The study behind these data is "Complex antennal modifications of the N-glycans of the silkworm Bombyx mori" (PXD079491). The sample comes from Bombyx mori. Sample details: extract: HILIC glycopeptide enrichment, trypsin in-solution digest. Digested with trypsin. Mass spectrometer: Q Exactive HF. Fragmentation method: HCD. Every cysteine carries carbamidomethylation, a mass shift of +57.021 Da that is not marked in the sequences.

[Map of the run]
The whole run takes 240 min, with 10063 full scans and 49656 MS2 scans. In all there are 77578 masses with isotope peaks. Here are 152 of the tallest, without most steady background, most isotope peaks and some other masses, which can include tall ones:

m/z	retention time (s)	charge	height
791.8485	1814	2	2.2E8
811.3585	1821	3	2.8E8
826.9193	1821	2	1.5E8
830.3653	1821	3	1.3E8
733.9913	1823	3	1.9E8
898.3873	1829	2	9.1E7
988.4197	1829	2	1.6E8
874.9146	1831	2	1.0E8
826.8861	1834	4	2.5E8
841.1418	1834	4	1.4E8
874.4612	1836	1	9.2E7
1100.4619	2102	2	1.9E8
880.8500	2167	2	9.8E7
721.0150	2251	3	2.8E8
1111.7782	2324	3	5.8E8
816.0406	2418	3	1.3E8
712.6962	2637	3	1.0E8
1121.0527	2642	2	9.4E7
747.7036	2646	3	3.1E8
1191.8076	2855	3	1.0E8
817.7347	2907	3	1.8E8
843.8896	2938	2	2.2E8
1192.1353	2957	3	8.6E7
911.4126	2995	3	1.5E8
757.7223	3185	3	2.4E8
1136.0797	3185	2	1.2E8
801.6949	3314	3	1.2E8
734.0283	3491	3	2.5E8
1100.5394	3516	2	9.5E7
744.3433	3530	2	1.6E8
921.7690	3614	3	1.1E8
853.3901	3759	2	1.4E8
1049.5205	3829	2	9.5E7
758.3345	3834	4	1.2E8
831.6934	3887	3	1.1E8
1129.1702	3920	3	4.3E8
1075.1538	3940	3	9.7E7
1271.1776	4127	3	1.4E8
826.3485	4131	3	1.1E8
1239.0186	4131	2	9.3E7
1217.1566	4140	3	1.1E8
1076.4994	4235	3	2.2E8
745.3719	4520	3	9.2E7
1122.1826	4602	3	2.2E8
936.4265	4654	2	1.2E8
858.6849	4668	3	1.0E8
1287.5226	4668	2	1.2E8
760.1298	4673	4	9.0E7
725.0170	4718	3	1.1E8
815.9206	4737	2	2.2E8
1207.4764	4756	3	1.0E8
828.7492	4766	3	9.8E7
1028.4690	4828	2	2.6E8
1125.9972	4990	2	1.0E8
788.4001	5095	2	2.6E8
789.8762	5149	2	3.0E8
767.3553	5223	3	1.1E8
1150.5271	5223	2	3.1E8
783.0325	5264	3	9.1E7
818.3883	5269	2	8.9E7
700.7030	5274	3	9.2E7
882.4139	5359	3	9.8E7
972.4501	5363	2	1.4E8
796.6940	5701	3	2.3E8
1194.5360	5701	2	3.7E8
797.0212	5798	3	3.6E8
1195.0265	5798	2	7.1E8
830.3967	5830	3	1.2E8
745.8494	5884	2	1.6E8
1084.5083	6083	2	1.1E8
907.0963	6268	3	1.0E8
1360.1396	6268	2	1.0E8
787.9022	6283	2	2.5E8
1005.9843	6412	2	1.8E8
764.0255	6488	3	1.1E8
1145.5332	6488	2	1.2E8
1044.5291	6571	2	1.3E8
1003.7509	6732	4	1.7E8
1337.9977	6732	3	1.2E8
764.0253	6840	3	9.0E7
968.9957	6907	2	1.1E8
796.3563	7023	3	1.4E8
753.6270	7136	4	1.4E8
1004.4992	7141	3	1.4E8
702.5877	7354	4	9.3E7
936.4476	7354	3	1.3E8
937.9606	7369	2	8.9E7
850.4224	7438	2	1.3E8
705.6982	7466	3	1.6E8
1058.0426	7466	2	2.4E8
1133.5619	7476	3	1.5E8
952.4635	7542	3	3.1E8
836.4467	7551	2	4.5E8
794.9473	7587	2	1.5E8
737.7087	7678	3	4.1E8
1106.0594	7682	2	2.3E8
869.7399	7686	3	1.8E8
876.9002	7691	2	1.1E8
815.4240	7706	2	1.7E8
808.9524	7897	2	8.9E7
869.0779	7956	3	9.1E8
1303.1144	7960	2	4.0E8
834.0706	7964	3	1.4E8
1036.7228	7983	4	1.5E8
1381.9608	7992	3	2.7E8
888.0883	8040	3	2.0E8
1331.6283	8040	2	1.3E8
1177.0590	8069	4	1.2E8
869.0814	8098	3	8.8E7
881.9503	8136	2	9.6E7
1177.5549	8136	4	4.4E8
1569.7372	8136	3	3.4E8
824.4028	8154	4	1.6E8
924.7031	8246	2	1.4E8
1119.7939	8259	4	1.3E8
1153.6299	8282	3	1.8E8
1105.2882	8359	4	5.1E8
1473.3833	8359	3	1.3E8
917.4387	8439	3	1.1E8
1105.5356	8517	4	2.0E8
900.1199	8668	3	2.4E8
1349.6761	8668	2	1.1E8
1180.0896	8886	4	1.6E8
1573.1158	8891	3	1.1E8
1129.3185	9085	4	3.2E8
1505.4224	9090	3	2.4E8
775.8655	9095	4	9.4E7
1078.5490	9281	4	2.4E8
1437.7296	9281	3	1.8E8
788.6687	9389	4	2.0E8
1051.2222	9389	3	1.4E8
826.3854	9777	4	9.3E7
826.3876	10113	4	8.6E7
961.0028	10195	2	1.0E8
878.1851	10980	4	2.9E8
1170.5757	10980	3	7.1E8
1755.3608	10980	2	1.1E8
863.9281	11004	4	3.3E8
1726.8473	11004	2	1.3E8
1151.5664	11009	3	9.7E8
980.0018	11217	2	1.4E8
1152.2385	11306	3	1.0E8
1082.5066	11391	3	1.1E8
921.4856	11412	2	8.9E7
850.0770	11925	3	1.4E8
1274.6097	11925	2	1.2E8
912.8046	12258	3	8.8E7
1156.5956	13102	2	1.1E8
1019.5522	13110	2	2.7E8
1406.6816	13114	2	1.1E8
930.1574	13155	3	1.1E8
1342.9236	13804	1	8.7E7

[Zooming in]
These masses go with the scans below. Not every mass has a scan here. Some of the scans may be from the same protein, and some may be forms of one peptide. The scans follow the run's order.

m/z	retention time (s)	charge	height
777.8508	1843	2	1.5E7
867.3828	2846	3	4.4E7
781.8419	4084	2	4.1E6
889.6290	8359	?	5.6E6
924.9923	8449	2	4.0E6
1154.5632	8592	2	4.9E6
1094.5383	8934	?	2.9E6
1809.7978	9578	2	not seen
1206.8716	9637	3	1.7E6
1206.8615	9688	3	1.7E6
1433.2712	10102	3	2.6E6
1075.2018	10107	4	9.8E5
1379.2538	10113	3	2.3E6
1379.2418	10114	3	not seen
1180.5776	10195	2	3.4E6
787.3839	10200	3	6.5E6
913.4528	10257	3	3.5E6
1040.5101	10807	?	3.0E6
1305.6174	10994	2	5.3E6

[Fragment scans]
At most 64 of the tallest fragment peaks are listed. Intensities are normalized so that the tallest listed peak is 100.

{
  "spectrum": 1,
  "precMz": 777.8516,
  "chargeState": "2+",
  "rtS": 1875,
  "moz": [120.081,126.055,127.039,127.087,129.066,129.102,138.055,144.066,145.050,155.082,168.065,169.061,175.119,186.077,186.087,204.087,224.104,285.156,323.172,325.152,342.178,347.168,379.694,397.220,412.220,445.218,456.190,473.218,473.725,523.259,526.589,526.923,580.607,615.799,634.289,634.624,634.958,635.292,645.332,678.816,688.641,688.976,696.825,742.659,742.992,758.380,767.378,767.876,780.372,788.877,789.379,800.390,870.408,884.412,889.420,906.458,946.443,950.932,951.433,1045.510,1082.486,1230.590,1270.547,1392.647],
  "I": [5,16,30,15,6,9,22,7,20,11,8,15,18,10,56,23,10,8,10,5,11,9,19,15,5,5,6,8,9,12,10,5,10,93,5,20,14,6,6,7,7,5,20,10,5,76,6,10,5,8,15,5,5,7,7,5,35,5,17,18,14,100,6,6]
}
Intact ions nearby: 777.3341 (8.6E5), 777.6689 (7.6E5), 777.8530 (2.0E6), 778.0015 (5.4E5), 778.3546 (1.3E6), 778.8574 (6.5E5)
Marked peaks: nothing assigned
Proposed peptide: no reliable match

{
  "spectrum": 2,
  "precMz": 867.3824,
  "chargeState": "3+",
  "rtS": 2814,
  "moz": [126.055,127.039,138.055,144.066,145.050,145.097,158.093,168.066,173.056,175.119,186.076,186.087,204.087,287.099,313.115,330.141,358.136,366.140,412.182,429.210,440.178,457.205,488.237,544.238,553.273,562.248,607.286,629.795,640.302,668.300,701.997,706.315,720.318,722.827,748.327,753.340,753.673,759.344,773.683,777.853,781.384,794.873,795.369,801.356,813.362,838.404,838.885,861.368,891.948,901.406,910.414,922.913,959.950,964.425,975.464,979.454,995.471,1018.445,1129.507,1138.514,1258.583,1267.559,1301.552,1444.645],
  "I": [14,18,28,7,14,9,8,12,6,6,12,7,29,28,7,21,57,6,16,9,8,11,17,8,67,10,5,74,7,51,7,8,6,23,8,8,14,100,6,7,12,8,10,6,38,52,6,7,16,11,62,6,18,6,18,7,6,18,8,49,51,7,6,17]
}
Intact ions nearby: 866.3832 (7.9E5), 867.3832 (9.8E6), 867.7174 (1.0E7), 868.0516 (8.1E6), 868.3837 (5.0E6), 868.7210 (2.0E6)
Marked peaks: nothing assigned
Proposed peptide: no confident match

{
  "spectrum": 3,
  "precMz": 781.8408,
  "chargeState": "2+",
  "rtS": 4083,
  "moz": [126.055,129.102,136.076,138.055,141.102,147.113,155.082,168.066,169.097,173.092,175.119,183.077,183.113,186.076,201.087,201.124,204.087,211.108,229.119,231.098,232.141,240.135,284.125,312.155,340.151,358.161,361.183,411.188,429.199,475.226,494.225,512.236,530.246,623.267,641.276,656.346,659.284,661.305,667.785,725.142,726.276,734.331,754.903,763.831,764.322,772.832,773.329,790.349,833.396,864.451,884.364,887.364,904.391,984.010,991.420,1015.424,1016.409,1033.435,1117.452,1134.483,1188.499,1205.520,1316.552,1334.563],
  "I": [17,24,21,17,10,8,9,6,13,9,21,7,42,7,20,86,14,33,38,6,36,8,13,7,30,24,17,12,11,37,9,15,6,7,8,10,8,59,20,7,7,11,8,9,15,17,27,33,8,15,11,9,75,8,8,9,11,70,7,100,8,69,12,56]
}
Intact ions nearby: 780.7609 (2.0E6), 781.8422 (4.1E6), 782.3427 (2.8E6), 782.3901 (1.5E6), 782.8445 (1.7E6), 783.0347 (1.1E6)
Marked peaks:
- 155.082: AT-H2O internal
- 173.092: AT internal
- 175.119: y1
- 183.077: EA-H2O internal
- 201.087: EA internal
- 201.124: a2
- 211.108: b2-H2O
- 229.119: b2
- 231.098: TE internal
- 232.141: y2
- 340.151: b3-H2O
- 358.161: b3
- 361.183: y3
- 411.188: b4-H2O
- 429.199: b4
- 475.226: y4
- 512.236: b5-H2O
- 530.246: b5
- 641.276: b6-H2O
- 659.284: b6
- 661.305: y5
- 667.785: y11++
- 772.832: p-H2O++
- 773.329: b7
- 790.349: y6
- 884.364: b8-H2O
- 887.364: y7-NH3
- 904.391: y7
- 1015.424: y8-H2O
- 1016.409: y8-NH3
- 1033.435: y8
- 1117.452: y9-NH3
- 1134.483: y9
- 1188.499: y10-NH3
- 1205.520: y10
- 1316.552: y11-H2O
- 1334.563: y11
Proposed peptide: EVEATENEWNEGR
Match confidence: high, 99%
Source protein: ATP synthase subunit b (Q2F5T4)

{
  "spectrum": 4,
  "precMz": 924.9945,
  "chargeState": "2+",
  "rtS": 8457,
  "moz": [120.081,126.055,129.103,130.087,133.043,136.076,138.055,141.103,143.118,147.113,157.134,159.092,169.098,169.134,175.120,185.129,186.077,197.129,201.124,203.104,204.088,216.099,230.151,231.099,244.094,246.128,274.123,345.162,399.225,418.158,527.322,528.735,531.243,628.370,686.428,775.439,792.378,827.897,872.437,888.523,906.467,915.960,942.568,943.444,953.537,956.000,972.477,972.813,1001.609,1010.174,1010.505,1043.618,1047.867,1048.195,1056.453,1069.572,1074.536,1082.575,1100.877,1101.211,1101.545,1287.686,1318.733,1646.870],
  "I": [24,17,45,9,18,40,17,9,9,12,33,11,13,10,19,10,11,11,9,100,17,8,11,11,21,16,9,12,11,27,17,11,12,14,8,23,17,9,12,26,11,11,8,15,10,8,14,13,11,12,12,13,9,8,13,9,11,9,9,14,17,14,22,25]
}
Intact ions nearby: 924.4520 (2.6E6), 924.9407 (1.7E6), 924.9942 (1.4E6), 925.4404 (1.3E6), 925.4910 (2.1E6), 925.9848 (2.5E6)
Marked peaks:
- 120.081: immonium F
- 203.104: y2
- 399.225: y4
- 418.158: b4
- 527.322: y5
- 531.243: b5
- 628.370: y6
- 775.439: y7
- 888.523: y8
- 943.444: b9-H2O
- 1001.609: y9
- 1074.536: b10
- 1318.733: y12
- 1646.870: b15
Proposed peptide: SSQDIDTTILFTKPVPS
Match confidence: high, 99%
Source protein: Translocon-associated protein subunit alpha (778461, A0A8R2QW39)

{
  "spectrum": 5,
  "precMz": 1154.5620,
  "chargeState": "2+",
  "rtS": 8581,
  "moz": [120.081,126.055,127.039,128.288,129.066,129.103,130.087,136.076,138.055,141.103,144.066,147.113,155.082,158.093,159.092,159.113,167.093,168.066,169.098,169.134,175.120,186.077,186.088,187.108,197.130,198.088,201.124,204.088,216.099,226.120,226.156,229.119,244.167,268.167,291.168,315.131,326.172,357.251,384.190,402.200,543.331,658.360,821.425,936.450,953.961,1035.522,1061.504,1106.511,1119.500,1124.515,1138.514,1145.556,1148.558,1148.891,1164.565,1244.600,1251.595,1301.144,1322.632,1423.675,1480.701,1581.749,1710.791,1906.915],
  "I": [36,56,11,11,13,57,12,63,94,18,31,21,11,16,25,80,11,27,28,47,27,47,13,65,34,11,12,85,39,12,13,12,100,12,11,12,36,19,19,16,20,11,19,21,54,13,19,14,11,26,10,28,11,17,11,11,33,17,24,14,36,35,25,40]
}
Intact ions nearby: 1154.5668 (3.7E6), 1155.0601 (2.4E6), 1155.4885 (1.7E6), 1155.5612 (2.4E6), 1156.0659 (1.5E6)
Marked peaks:
- 129.103: y1-H2O
- 130.087: y1-NH3
- 136.076: immonium Y
- 147.113: y1
- 159.092: immonium W
- 159.113: a2
- 169.098: b2-H2O
- 169.134: PV-CO internal
- 187.108: b2
- 197.130: PV internal
- 198.088: SQ-H2O internal
- 201.124: VE-CO internal
- 216.099: SQ internal
- 226.120: QP internal
- 226.156: y2-H2O
- 229.119: VE internal
- 244.167: y2
- 326.172: PVE internal
- 357.251: y3
- 384.190: b4-H2O
- 402.200: b4
- 543.331: y4
- 658.360: y5
- 821.425: y6
- 936.450: y7
- 953.961: y17++
- 1035.522: y8
- 1061.504: y19++
- 1145.556: p-H2O++
- 1164.565: y9
- 1251.595: y10
- 1322.632: y11
- 1423.675: y12
- 1480.701: y13
- 1581.749: y14
- 1710.791: y15
- 1906.915: y17
Proposed peptide: SVSQPVETGTASEVDYDWLPK
Match confidence: high, 99%
Source protein: Translocon-associated protein subunit alpha (778461, A0A8R2QW39)

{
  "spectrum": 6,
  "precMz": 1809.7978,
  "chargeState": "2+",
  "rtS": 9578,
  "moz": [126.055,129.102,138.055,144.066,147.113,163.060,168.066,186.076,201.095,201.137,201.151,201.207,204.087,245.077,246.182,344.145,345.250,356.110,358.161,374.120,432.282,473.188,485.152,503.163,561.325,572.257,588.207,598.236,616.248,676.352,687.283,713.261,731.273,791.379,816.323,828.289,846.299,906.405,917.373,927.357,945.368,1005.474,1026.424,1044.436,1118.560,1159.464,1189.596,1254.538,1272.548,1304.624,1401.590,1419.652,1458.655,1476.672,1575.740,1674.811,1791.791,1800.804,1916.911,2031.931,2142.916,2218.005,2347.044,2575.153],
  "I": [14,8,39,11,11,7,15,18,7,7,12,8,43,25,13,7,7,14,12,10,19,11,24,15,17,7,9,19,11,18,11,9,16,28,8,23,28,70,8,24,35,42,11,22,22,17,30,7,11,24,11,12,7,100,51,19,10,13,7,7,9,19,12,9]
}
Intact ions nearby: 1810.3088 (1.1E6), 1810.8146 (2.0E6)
Marked peaks:
- 129.102: y1-H2O
- 147.113: y1
- 245.077: ED internal
- 246.182: y2
- 344.145: LDD internal
- 345.250: y3
- 356.110: b3-H2O
- 358.161: DEL internal
- 374.120: b3
- 432.282: y4
- 473.188: DELD internal
- 485.152: b4-H2O
- 503.163: b4
- 561.325: y5
- 598.236: b5-H2O
- 616.248: b5
- 676.352: y6
- 713.261: b6-H2O
- 731.273: b6
- 791.379: y7
- 828.289: b7-H2O
- 846.299: b7
- 906.405: y8
- 917.373: a8
- 927.357: b8-H2O
- 945.368: b8
- 1005.474: y9
- 1026.424: b9-H2O
- 1044.436: b9
- 1118.560: y10
- 1159.464: b10
- 1189.596: y11
- 1254.538: b11-H2O
- 1272.548: b11
- 1304.624: y12
- 1401.590: b12
- 1419.652: y13
- 1458.655: y14-H2O
- 1476.672: y14
- 1575.740: y15
- 1674.811: y16
- 1800.804: p-H2O++
- 1916.911: y18
- 2031.931: y19
- 2142.916: b19
- 2218.005: y21
- 2347.044: y22
- 2575.153: y24
Proposed peptide: EEDELDDVVDIEGEDNQVVGDDALVDDDESVVK
Match confidence: high, 99%
Source protein: Translocon-associated protein subunit alpha (778461, A0A8R2QW39)

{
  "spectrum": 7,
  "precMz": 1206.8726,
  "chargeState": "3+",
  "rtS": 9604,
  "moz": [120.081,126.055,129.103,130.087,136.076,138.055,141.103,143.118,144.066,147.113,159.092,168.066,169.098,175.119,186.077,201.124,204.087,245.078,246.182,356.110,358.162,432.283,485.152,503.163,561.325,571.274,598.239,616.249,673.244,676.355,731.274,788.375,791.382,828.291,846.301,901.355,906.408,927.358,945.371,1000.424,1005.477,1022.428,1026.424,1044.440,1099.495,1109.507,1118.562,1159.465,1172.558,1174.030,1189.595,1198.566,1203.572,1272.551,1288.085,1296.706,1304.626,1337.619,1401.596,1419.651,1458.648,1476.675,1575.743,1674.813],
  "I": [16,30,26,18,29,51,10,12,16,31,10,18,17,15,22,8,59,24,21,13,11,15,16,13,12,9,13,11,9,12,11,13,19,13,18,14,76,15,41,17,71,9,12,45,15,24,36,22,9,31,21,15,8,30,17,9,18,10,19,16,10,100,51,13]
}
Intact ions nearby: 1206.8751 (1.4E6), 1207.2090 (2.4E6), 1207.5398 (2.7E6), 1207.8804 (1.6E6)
Same neutral mass as scan 6, in a different charge state and at about the same time. The peaks in common include that scan's y9, y10, y11, y12, y13, y14, y15 and y16.
Marked peaks:
- 129.103: y1-H2O
- 130.087: y1-NH3
- 147.113: y1
- 245.078: ED internal
- 246.182: y2
- 356.110: b3-H2O
- 358.162: DEL internal
- 432.283: y4
- 485.152: b4-H2O
- 503.163: b4
- 561.325: y5
- 598.239: b5-H2O
- 616.249: b5
- 676.355: y6
- 731.274: b6
- 788.375: y15++
- 791.382: y7
- 828.291: b7-H2O
- 846.301: b7
- 906.408: y8
- 927.358: b8-H2O
- 945.371: b8
- 1005.477: y9
- 1026.424: b9-H2O
- 1044.440: b9
- 1109.507: y21++
- 1118.562: y10
- 1159.465: b10
- 1174.030: y22++
- 1189.595: y11
- 1272.551: b11
- 1288.085: y24++
- 1304.626: y12
- 1337.619: y25++
- 1401.596: b12
- 1419.651: y13
- 1476.675: y14
- 1575.743: y15
- 1674.813: y16
Proposed peptide: EEDELDDVVDIEGEDNQVVGDDALVDDDESVVK
Match confidence: high, 99%
Source protein: Translocon-associated protein subunit alpha (778461, A0A8R2QW39)

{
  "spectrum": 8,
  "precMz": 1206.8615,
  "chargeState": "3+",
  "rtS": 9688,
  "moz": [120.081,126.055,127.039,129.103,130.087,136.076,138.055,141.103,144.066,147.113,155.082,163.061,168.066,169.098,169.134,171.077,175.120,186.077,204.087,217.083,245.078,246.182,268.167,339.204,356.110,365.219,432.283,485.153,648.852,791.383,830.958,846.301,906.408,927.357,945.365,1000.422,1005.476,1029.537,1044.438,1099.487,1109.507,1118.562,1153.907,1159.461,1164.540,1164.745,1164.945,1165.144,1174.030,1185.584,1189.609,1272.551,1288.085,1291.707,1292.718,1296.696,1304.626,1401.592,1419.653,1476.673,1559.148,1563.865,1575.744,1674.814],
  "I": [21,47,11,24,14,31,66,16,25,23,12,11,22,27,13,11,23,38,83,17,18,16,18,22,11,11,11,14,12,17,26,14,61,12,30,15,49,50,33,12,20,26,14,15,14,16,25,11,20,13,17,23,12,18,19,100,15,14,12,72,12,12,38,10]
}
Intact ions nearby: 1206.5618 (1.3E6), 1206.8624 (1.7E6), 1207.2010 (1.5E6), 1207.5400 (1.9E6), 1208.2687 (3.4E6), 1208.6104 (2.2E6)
Same neutral mass as scan 6, in a different charge state, but 2 min later. The peaks in common include scan 6's y9, y10, y11, y12, y13, y14, y15 and y16.
Marked peaks:
- 129.103: y1-H2O
- 130.087: y1-NH3
- 147.113: y1
- 246.182: y2
- 356.110: b3-H2O
- 432.283: y4
- 485.153: b4-H2O
- 791.383: y7
- 846.301: b7
- 906.408: y8
- 927.357: b8-H2O
- 945.365: b8
- 1005.476: y9
- 1044.438: b9
- 1109.507: y21++
- 1118.562: y10
- 1159.461: b10
- 1174.030: y22++
- 1189.609: y11
- 1272.551: b11
- 1288.085: y24++
- 1304.626: y12
- 1401.592: b12
- 1419.653: y13
- 1476.673: y14
- 1575.744: y15
- 1674.814: y16
Proposed peptide: EEDELDDVVDIEGEDNQVVGDDALVDDDESVVK
Match confidence: high, 99%
Source protein: Translocon-associated protein subunit alpha (778461, A0A8R2QW39)

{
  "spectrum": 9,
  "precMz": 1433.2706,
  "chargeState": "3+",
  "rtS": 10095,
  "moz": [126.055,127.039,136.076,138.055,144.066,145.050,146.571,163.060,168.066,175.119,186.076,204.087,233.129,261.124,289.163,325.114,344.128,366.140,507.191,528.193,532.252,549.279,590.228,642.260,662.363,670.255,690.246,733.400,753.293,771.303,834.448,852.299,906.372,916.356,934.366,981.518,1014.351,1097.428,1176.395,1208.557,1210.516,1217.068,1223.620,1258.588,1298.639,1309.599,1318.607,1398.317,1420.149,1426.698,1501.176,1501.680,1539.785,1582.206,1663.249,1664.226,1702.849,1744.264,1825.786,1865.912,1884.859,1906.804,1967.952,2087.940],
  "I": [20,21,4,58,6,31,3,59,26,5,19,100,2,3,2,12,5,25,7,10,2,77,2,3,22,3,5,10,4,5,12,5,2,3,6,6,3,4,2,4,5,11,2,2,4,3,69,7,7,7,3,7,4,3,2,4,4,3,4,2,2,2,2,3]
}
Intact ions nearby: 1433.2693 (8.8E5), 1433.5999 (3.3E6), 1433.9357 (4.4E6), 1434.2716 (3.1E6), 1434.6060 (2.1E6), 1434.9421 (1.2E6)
Marked peaks:
- 136.076: immonium Y
- 138.055: HexNAc fragment
- 144.066: HexNAc fragment
- 168.066: HexNAc-2H2O
- 175.119: y1
- 186.076: HexNAc-H2O
- 204.087: HexNAc
- 233.129: a2
- 261.124: b2
- 289.163: y2
- 344.128: PMD internal
- 366.140: HexHexNAc
- 507.191: b4
- 528.193: Hex2HexNAc
- 532.252: y4-NH3
- 549.279: y4
- 642.260: a5
- 662.363: y5
- 670.255: b5
- 733.400: y6
- 753.293: b6-H2O
- 771.303: b6
- 834.448: y7
- 906.372: a7
- 916.356: b7-H2O
- 934.366: b7
- 981.518: y8
- 1097.428: b8
- 1210.516: b9
- 1217.068: Y0++
- 1223.620: y10
- 1318.607: Y1++
- 1420.149: Y2++
- 1501.176: Y3++
- 1501.680: Y3++ isotope
- 1582.206: Y4++
- 1884.859: b15
Proposed peptide: YPMDYTYYIQNFTALPYNR, glycosylated (about 1865 Da of glycan, composition uncertain)
Match confidence: fairly high, 90%
Source protein: Translocon-associated protein subunit alpha (778461, A0A8R2QW39)

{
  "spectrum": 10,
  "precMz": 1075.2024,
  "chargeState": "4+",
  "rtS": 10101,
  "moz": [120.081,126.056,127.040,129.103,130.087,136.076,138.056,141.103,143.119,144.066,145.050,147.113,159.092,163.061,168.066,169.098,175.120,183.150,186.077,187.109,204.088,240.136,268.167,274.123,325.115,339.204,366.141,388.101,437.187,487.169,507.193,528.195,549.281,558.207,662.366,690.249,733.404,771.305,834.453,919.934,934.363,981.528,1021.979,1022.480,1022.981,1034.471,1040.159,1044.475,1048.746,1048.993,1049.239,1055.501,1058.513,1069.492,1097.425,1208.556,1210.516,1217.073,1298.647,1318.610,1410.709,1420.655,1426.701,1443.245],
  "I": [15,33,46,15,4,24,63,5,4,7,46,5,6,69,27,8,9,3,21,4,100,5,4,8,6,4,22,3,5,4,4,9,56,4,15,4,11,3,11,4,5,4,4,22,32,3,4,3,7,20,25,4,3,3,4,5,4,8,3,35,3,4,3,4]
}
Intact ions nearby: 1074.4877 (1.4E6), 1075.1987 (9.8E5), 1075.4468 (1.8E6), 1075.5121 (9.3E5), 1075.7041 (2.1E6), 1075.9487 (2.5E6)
Marked peaks:
- 120.081: immonium F
- 136.076: immonium Y
- 138.056: HexNAc fragment
- 144.066: HexNAc fragment
- 168.066: HexNAc-2H2O
- 175.120: y1
- 186.077: HexNAc-H2O
- 204.088: HexNAc
- 366.141: HexHexNAc
- 507.193: b4
- 528.195: Hex2HexNAc
- 549.281: y4
- 662.366: y5
- 733.404: y6
- 771.305: b6
- 834.453: y7
- 934.363: b7
- 981.528: y8
- 1097.425: b8
- 1210.516: b9
- 1217.073: Y0++
- 1318.610: Y1++
Proposed peptide: YPMDYTYYIQNFTALPYNR carrying about 1865 Da of N-glycan of unsettled composition
Match confidence: fairly high, 90%
Source protein: Translocon-associated protein subunit alpha (778461, A0A8R2QW39)

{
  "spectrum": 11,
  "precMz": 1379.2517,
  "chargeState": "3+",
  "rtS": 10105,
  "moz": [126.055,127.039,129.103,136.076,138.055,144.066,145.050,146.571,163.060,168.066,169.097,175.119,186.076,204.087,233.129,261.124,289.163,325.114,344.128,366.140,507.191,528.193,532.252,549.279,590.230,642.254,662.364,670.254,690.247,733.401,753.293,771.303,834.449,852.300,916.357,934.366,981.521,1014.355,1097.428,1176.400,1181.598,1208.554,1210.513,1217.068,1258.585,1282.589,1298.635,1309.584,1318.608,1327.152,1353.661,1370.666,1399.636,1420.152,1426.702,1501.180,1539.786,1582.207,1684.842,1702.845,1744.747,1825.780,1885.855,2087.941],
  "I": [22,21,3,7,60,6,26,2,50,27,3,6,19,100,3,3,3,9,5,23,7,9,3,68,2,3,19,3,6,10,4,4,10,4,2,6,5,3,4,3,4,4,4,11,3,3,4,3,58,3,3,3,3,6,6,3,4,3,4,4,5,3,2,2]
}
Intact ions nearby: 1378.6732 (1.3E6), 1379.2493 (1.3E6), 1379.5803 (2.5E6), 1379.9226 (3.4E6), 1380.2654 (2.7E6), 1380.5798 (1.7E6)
Marked peaks:
- 136.076: immonium Y
- 138.055: HexNAc fragment
- 144.066: HexNAc fragment
- 168.066: HexNAc-2H2O
- 175.119: y1
- 186.076: HexNAc-H2O
- 204.087: HexNAc
- 233.129: a2
- 261.124: b2
- 289.163: y2
- 344.128: PMD internal
- 366.140: HexHexNAc
- 507.191: b4
- 528.193: Hex2HexNAc
- 532.252: y4-NH3
- 549.279: y4
- 662.364: y5
- 670.254: b5
- 733.401: y6
- 753.293: b6-H2O
- 771.303: b6
- 834.449: y7
- 916.357: b7-H2O
- 934.366: b7
- 981.521: y8
- 1097.428: b8
- 1210.513: b9
- 1217.068: Y0++
- 1318.608: Y1++
- 1420.152: Y2++
- 1501.180: Y3++
- 1582.207: Y4++
Proposed peptide: YPMDYTYYIQNFTALPYNR, glycosylated (about 1703 Da of glycan, composition uncertain)
Match confidence: fairly high, 90%
Source protein: Translocon-associated protein subunit alpha (778461, A0A8R2QW39)

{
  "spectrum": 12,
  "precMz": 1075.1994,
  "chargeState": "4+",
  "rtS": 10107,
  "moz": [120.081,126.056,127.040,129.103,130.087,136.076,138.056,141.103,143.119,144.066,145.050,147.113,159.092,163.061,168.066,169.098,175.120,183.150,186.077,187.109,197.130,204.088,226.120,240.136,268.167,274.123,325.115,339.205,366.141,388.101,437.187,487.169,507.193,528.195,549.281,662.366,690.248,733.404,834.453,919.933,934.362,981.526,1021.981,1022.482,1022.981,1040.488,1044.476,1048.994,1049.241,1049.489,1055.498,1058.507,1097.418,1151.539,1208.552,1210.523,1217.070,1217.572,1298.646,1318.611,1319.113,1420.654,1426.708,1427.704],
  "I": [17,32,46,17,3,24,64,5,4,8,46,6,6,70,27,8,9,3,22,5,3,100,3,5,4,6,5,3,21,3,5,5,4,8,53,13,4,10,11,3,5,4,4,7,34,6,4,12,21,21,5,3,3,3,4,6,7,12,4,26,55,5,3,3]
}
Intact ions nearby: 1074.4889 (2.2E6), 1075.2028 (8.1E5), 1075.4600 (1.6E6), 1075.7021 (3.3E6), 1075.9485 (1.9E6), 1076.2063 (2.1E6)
Marked peaks:
- 120.081: immonium F
- 136.076: immonium Y
- 138.056: HexNAc fragment
- 144.066: HexNAc fragment
- 168.066: HexNAc-2H2O
- 175.120: y1
- 186.077: HexNAc-H2O
- 204.088: HexNAc
- 366.141: HexHexNAc
- 507.193: b4
- 528.195: Hex2HexNAc
- 549.281: y4
- 662.366: y5
- 733.404: y6
- 834.453: y7
- 934.362: b7
- 981.526: y8
- 1210.523: b9
- 1217.070: Y0++
- 1217.572: Y0++ isotope
- 1318.611: Y1++
- 1319.113: Y1++ isotope
Proposed peptide: YPMDYTYYIQN[Glycan:HexNAc2Hex9]FTALPYNR
Match confidence: fairly high, 90%
Source protein: Translocon-associated protein subunit alpha (778461, A0A8R2QW39)

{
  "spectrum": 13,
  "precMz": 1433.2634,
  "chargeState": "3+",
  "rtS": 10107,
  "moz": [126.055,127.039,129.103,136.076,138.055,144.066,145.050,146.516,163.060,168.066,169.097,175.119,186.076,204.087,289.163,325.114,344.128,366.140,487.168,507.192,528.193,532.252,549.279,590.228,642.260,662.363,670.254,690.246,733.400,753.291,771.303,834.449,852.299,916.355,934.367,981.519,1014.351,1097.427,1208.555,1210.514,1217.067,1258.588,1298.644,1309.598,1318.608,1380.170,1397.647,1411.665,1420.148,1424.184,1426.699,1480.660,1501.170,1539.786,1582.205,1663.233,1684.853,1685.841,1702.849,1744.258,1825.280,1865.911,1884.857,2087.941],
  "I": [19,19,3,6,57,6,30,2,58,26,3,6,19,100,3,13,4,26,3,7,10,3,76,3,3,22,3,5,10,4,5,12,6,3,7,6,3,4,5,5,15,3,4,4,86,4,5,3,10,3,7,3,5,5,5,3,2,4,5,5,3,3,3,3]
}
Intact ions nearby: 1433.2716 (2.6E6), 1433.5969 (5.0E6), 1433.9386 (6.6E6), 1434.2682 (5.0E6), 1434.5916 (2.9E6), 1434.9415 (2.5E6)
Marked peaks:
- 136.076: immonium Y
- 138.055: HexNAc fragment
- 144.066: HexNAc fragment
- 168.066: HexNAc-2H2O
- 175.119: y1
- 186.076: HexNAc-H2O
- 204.087: HexNAc
- 289.163: y2
- 344.128: PMD internal
- 366.140: HexHexNAc
- 507.192: b4
- 528.193: Hex2HexNAc
- 532.252: y4-NH3
- 549.279: y4
- 642.260: a5
- 662.363: y5
- 670.254: b5
- 733.400: y6
- 753.291: b6-H2O
- 771.303: b6
- 834.449: y7
- 916.355: b7-H2O
- 934.367: b7
- 981.519: y8
- 1097.427: b8
- 1210.514: b9
- 1217.067: Y0++
- 1318.608: Y1++
- 1420.148: Y2++
- 1501.170: Y3++
- 1582.205: Y4++
- 1663.233: Y5++
- 1884.857: b15
Proposed peptide: YPMDYTYYIQN[Glycan:HexNAc2Hex9]FTALPYNR
Match confidence: fairly high, 90%
Source protein: Translocon-associated protein subunit alpha (778461, A0A8R2QW39)

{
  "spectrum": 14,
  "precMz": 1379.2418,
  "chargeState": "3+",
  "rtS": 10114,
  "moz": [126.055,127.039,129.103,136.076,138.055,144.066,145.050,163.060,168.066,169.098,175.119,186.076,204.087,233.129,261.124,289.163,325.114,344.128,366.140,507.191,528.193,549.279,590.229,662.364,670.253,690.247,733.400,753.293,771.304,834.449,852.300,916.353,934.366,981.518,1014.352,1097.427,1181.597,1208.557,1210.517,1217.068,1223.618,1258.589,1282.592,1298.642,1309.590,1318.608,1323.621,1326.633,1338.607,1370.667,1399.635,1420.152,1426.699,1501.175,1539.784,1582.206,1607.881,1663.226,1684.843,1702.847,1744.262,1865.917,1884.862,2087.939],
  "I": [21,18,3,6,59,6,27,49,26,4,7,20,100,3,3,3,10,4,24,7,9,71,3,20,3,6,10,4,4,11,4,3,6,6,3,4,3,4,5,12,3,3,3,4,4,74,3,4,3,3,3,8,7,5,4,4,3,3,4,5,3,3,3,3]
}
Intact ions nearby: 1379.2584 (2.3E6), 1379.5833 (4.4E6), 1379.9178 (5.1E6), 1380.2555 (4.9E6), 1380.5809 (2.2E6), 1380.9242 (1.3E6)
Marked peaks:
- 136.076: immonium Y
- 138.055: HexNAc fragment
- 144.066: HexNAc fragment
- 168.066: HexNAc-2H2O
- 175.119: y1
- 186.076: HexNAc-H2O
- 204.087: HexNAc
- 233.129: a2
- 261.124: b2
- 289.163: y2
- 344.128: PMD internal
- 366.140: HexHexNAc
- 507.191: b4
- 528.193: Hex2HexNAc
- 549.279: y4
- 662.364: y5
- 670.253: b5
- 733.400: y6
- 753.293: b6-H2O
- 771.304: b6
- 834.449: y7
- 916.353: b7-H2O
- 934.366: b7
- 981.518: y8
- 1097.427: b8
- 1210.517: b9
- 1217.068: Y0++
- 1223.618: y10
- 1318.608: Y1++
- 1420.152: Y2++
- 1501.175: Y3++
- 1582.206: Y4++
- 1663.226: Y5++
- 1884.862: b15
Proposed peptide: YPMDYTYYIQN[Glycan:HexNAc2Hex8]FTALPYNR
Match confidence: fairly high, 90%
Source protein: Translocon-associated protein subunit alpha (778461, A0A8R2QW39)

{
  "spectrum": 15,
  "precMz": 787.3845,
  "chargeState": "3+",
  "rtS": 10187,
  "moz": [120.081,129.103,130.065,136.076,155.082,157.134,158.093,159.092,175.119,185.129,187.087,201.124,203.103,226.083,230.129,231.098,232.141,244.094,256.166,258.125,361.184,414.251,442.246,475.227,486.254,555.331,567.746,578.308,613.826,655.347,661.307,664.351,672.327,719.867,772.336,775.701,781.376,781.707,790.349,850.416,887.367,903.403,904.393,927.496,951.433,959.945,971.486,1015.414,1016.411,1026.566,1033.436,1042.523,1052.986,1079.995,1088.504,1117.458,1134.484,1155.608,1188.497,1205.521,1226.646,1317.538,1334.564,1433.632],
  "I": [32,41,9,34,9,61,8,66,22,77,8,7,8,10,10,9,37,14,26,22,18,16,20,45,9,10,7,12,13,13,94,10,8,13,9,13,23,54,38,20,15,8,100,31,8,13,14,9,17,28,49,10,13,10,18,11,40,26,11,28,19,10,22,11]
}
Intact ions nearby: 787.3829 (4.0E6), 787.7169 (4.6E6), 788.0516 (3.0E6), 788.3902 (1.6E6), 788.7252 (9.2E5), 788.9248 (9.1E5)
Against scan 3, the neutral mass is about 797.46 Da heavier. The peaks in common include scan 3's y4, y5, y6, y7, y8, y9, y10 and y11. Moved by the same mass: scan 3's b2 to 1026.566 (b9 here), b3 to 1155.608 (b10 here), b4 to 1226.646 (b11 here).
Marked peaks:
- 157.134: a2
- 158.093: y1-NH3
- 159.092: immonium W
- 175.119: y1
- 185.129: b2
- 203.103: TE-CO internal
- 226.083: EN-H2O internal
- 230.129: AW-CO internal
- 231.098: TE internal
- 232.141: y2
- 244.094: EN internal
- 256.166: b3
- 258.125: AW internal
- 361.184: y3
- 414.251: a4
- 442.246: b4
- 475.227: y4
- 486.254: LDKE internal
- 555.331: b5
- 567.746: y9++
- 578.308: b10++
- 613.826: b11++
- 655.347: b12-H2O++
- 661.307: y5
- 664.351: b12++
- 719.867: b13-H2O++
- 772.336: y6-H2O
- 781.376: p-H2O+++
- 781.707: p-NH3+++
- 790.349: y6
- 850.416: b15++
- 887.367: y7-NH3
- 903.403: y15++
- 904.393: y7
- 927.496: b8
- 951.433: y16-NH3++
- 959.945: y16++
- 1016.411: y8-NH3
- 1026.566: b9
- 1033.436: y8
- 1052.986: y17++
- 1079.995: y18-NH3++
- 1088.504: y18++
- 1117.458: y9-NH3
- 1134.484: y9
- 1155.608: b10
- 1188.497: y10-NH3
- 1205.521: y10
- 1226.646: b11
- 1317.538: y11-NH3
- 1334.564: y11
- 1433.632: y12
Proposed peptide: LAAWLDKEVEATENEWNEGR
Match confidence: high, 99%
Source protein: ATP synthase subunit b (Q2F5T4)

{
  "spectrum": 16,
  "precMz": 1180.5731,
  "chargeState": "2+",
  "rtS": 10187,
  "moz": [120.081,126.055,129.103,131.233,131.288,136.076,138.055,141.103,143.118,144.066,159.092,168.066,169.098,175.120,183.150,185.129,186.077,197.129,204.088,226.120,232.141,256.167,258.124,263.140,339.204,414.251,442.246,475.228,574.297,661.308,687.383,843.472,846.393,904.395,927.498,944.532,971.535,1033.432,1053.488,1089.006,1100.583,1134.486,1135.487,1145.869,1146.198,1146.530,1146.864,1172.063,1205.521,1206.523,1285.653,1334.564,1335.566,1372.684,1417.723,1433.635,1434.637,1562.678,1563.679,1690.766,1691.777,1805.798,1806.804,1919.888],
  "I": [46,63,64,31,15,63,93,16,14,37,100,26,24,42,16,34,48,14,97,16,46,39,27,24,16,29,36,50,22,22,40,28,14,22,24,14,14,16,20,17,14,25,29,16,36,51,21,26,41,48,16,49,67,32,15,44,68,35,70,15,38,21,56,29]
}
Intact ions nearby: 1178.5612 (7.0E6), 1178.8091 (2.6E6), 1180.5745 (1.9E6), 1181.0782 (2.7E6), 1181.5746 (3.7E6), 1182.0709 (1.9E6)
The same neutral mass as scan 15, at another charge and at about the same time. Recurring here: that scan's y4, y5, y7, y8, y9, y10, y11 and y12.
Marked peaks:
- 159.092: immonium W
- 175.120: y1
- 185.129: b2
- 232.141: y2
- 256.167: b3
- 414.251: a4
- 442.246: b4
- 475.228: y4
- 661.308: y5
- 904.395: y7
- 927.498: b8
- 1033.432: y8
- 1134.486: y9
- 1135.487: y9 isotope
- 1205.521: y10
- 1206.523: y10 isotope
- 1334.564: y11
- 1335.566: y11 isotope
- 1433.635: y12
- 1434.637: y12 isotope
- 1562.678: y13
- 1690.766: y14
- 1805.798: y15
Proposed peptide: LAAWLDKEVEATENEWNEGR
Match confidence: high, 99%
Source protein: ATP synthase subunit b (Q2F5T4)

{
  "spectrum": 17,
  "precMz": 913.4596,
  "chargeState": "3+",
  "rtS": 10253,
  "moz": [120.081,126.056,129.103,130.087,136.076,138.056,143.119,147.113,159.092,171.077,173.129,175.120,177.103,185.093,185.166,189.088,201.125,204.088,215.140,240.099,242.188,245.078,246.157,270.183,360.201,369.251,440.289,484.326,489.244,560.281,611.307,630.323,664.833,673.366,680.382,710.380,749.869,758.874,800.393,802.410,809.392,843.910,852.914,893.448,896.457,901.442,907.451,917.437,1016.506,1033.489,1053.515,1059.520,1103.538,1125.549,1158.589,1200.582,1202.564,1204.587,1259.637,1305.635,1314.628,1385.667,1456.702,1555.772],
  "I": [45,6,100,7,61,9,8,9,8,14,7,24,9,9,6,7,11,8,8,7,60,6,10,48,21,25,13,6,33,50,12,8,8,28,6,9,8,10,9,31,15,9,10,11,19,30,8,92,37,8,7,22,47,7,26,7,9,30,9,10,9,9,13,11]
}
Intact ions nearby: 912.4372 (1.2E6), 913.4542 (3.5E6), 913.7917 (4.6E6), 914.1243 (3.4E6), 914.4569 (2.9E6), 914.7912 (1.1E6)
Marked peaks:
- 120.081: immonium F
- 136.076: immonium Y
- 171.077: TS-H2O internal
- 173.129: VT-CO internal
- 175.120: y1
- 189.088: TS internal
- 201.125: VT internal
- 245.078: DE internal
- 246.157: y2
- 360.201: y3
- 489.244: y4
- 560.281: y5
- 630.323: b11++
- 664.833: b12-H2O++
- 673.366: y6
- 680.382: b6
- 758.874: b14-H2O++
- 802.410: y7
- 809.392: b15-H2O++
- 852.914: b16-H2O++
- 896.457: b8
- 907.451: p-H2O+++
- 917.437: y8
- 1016.506: y9
- 1033.489: b19++
- 1059.520: b9
- 1103.538: y10
- 1125.549: b21++
- 1158.589: b10
- 1204.587: y11
- 1259.637: b11
- 1305.635: y12
Proposed peptide: KVGTFFTDYVTSSTTSVDELAENAR
Match confidence: high, 99%
Source protein: Delta-1-pyrroline-5-carboxylate synthase (A0A8R2AMG8)

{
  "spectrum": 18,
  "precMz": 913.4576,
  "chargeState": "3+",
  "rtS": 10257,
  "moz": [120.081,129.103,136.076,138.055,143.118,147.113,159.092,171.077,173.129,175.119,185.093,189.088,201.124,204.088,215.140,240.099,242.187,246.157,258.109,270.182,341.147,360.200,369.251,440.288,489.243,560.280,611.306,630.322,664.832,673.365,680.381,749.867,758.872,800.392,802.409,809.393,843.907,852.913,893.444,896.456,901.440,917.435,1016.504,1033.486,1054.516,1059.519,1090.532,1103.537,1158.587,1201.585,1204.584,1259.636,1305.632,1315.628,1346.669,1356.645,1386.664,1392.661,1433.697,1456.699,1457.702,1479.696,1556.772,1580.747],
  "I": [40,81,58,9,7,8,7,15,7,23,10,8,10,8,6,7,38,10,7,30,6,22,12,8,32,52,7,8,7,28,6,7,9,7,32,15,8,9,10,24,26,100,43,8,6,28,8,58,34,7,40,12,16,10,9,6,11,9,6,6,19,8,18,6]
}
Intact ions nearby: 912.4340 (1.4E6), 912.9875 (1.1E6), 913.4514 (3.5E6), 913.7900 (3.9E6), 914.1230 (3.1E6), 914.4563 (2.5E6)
Same precursor as scan 17 and at about the same time. The peaks in common include that scan's y5, y6, y7, y8, y9, y10, y11 and y12.
Marked peaks:
- 120.081: immonium F
- 136.076: immonium Y
- 171.077: TS-H2O internal
- 173.129: VT-CO internal
- 175.119: y1
- 189.088: TS internal
- 201.124: VT internal
- 246.157: y2
- 360.200: y3
- 489.243: y4
- 560.280: y5
- 630.322: b11++
- 664.832: b12-H2O++
- 673.365: y6
- 680.381: b6
- 758.872: b14-H2O++
- 802.409: y7
- 809.393: b15-H2O++
- 852.913: b16-H2O++
- 896.456: b8
- 917.435: y8
- 1016.504: y9
- 1033.486: b19++
- 1059.519: b9
- 1103.537: y10
- 1158.587: b10
- 1204.584: y11
- 1259.636: b11
- 1305.632: y12
- 1346.669: b12
- 1392.661: y13
- 1433.697: b13
- 1479.696: y14
- 1580.747: y15
Proposed peptide: KVGTFFTDYVTSSTTSVDELAENAR
Match confidence: high, 99%
Source protein: Delta-1-pyrroline-5-carboxylate synthase (A0A8R2AMG8)

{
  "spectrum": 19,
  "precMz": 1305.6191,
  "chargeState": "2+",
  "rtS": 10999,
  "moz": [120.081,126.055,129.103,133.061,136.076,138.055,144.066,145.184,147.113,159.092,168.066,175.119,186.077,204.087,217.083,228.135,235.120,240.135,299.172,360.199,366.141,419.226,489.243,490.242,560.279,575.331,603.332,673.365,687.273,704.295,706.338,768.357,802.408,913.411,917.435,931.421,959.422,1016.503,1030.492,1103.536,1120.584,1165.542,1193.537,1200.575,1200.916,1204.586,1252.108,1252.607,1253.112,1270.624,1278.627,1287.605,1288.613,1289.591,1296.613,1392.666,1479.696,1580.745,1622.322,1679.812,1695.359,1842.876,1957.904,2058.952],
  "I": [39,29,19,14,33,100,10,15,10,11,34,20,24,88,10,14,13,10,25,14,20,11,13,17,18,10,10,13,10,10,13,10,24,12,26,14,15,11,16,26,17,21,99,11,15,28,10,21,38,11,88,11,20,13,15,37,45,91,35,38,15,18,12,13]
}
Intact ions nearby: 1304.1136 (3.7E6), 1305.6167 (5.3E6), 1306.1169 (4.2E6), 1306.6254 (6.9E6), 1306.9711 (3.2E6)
Against scan 18, the neutral mass is about 128.13 Da lighter. The peaks in common include scan 18's y7, y8, y9, y10, y11, y13, y14 and y15.
Marked peaks:
- 120.081: immonium F
- 129.103: a2
- 136.076: immonium Y
- 175.119: y1
- 217.083: TD internal
- 240.135: b3-H2O
- 360.199: y3
- 489.243: y4
- 560.279: y5
- 673.365: y6
- 768.357: b7
- 802.408: y7
- 913.411: b8-H2O
- 917.435: y8
- 931.421: b8
- 1016.503: y9
- 1030.492: b9
- 1103.536: y10
- 1204.586: y11
- 1287.605: b12-H2O
- 1288.613: y12-NH3
- 1296.613: p-H2O++
- 1392.666: y13
- 1479.696: y14
- 1580.745: y15
- 1679.812: y16
- 1842.876: y17
- 1957.904: y18
- 2058.952: y19
Proposed peptide: VGTFFTDYVTSSTTSVDELAENAR
Match confidence: high, 99%
Source protein: Delta-1-pyrroline-5-carboxylate synthase (A0A8R2AMG8)

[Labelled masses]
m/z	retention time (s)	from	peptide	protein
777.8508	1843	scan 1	unlabelled	-
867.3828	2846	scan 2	unlabelled	-
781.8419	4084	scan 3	EVEATENEWNEGR	ATP synthase subunit b (Q2F5T4)
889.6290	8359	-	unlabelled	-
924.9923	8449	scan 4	SSQDIDTTILFTKPVPS	Translocon-associated protein subunit alpha (A0A8R2QW39)
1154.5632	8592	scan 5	SVSQPVETGTASEVDYDWLPK	Translocon-associated protein subunit alpha (A0A8R2QW39)
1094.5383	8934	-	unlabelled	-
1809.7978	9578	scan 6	EEDELDDVVDIEGEDNQVVGDDALVDDDESVVK	Translocon-associated protein subunit alpha (A0A8R2QW39)
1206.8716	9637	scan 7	EEDELDDVVDIEGEDNQVVGDDALVDDDESVVK	Translocon-associated protein subunit alpha (A0A8R2QW39)
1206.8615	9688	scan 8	EEDELDDVVDIEGEDNQVVGDDALVDDDESVVK	Translocon-associated protein subunit alpha (A0A8R2QW39)
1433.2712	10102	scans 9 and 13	YPMDYTYYIQNFTALPYNR plus an N-glycan near 1865 Da; its composition is open	Translocon-associated protein subunit alpha (A0A8R2QW39)
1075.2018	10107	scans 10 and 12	YPMDYTYYIQNFTALPYNR, glycosylated (about 1865 Da of glycan, composition uncertain)	Translocon-associated protein subunit alpha (A0A8R2QW39)
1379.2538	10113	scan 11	YPMDYTYYIQNFTALPYNR carrying about 1703 Da of N-glycan of unsettled composition	Translocon-associated protein subunit alpha (A0A8R2QW39)
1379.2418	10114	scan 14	YPMDYTYYIQN[Glycan:HexNAc2Hex8]FTALPYNR	Translocon-associated protein subunit alpha (A0A8R2QW39)
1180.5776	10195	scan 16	LAAWLDKEVEATENEWNEGR	ATP synthase subunit b (Q2F5T4)
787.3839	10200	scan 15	LAAWLDKEVEATENEWNEGR	ATP synthase subunit b (Q2F5T4)
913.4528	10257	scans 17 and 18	KVGTFFTDYVTSSTTSVDELAENAR	Delta-1-pyrroline-5-carboxylate synthase (A0A8R2AMG8)
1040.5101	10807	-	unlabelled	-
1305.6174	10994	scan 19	VGTFFTDYVTSSTTSVDELAENAR	Delta-1-pyrroline-5-carboxylate synthase (A0A8R2AMG8)

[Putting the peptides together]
- Scans 3, 15 and 16: 2 peptides of ATP synthase subunit b (Q2F5T4). These scans cover residues 114-133 of its 243 residues.
- Scans 4, 5, 6, 7, 8, 9, 10, 11, 12, 13 and 14: 4 peptides of Translocon-associated protein subunit alpha (778461, A0A8R2QW39). These scans cover residues 28-77, 116-134 and 230-250 of its 287 residues.
- Scans 17, 18 and 19: 2 peptides of Delta-1-pyrroline-5-carboxylate synthase (A0A8R2AMG8). These scans cover residues 345-369 of its 788 residues.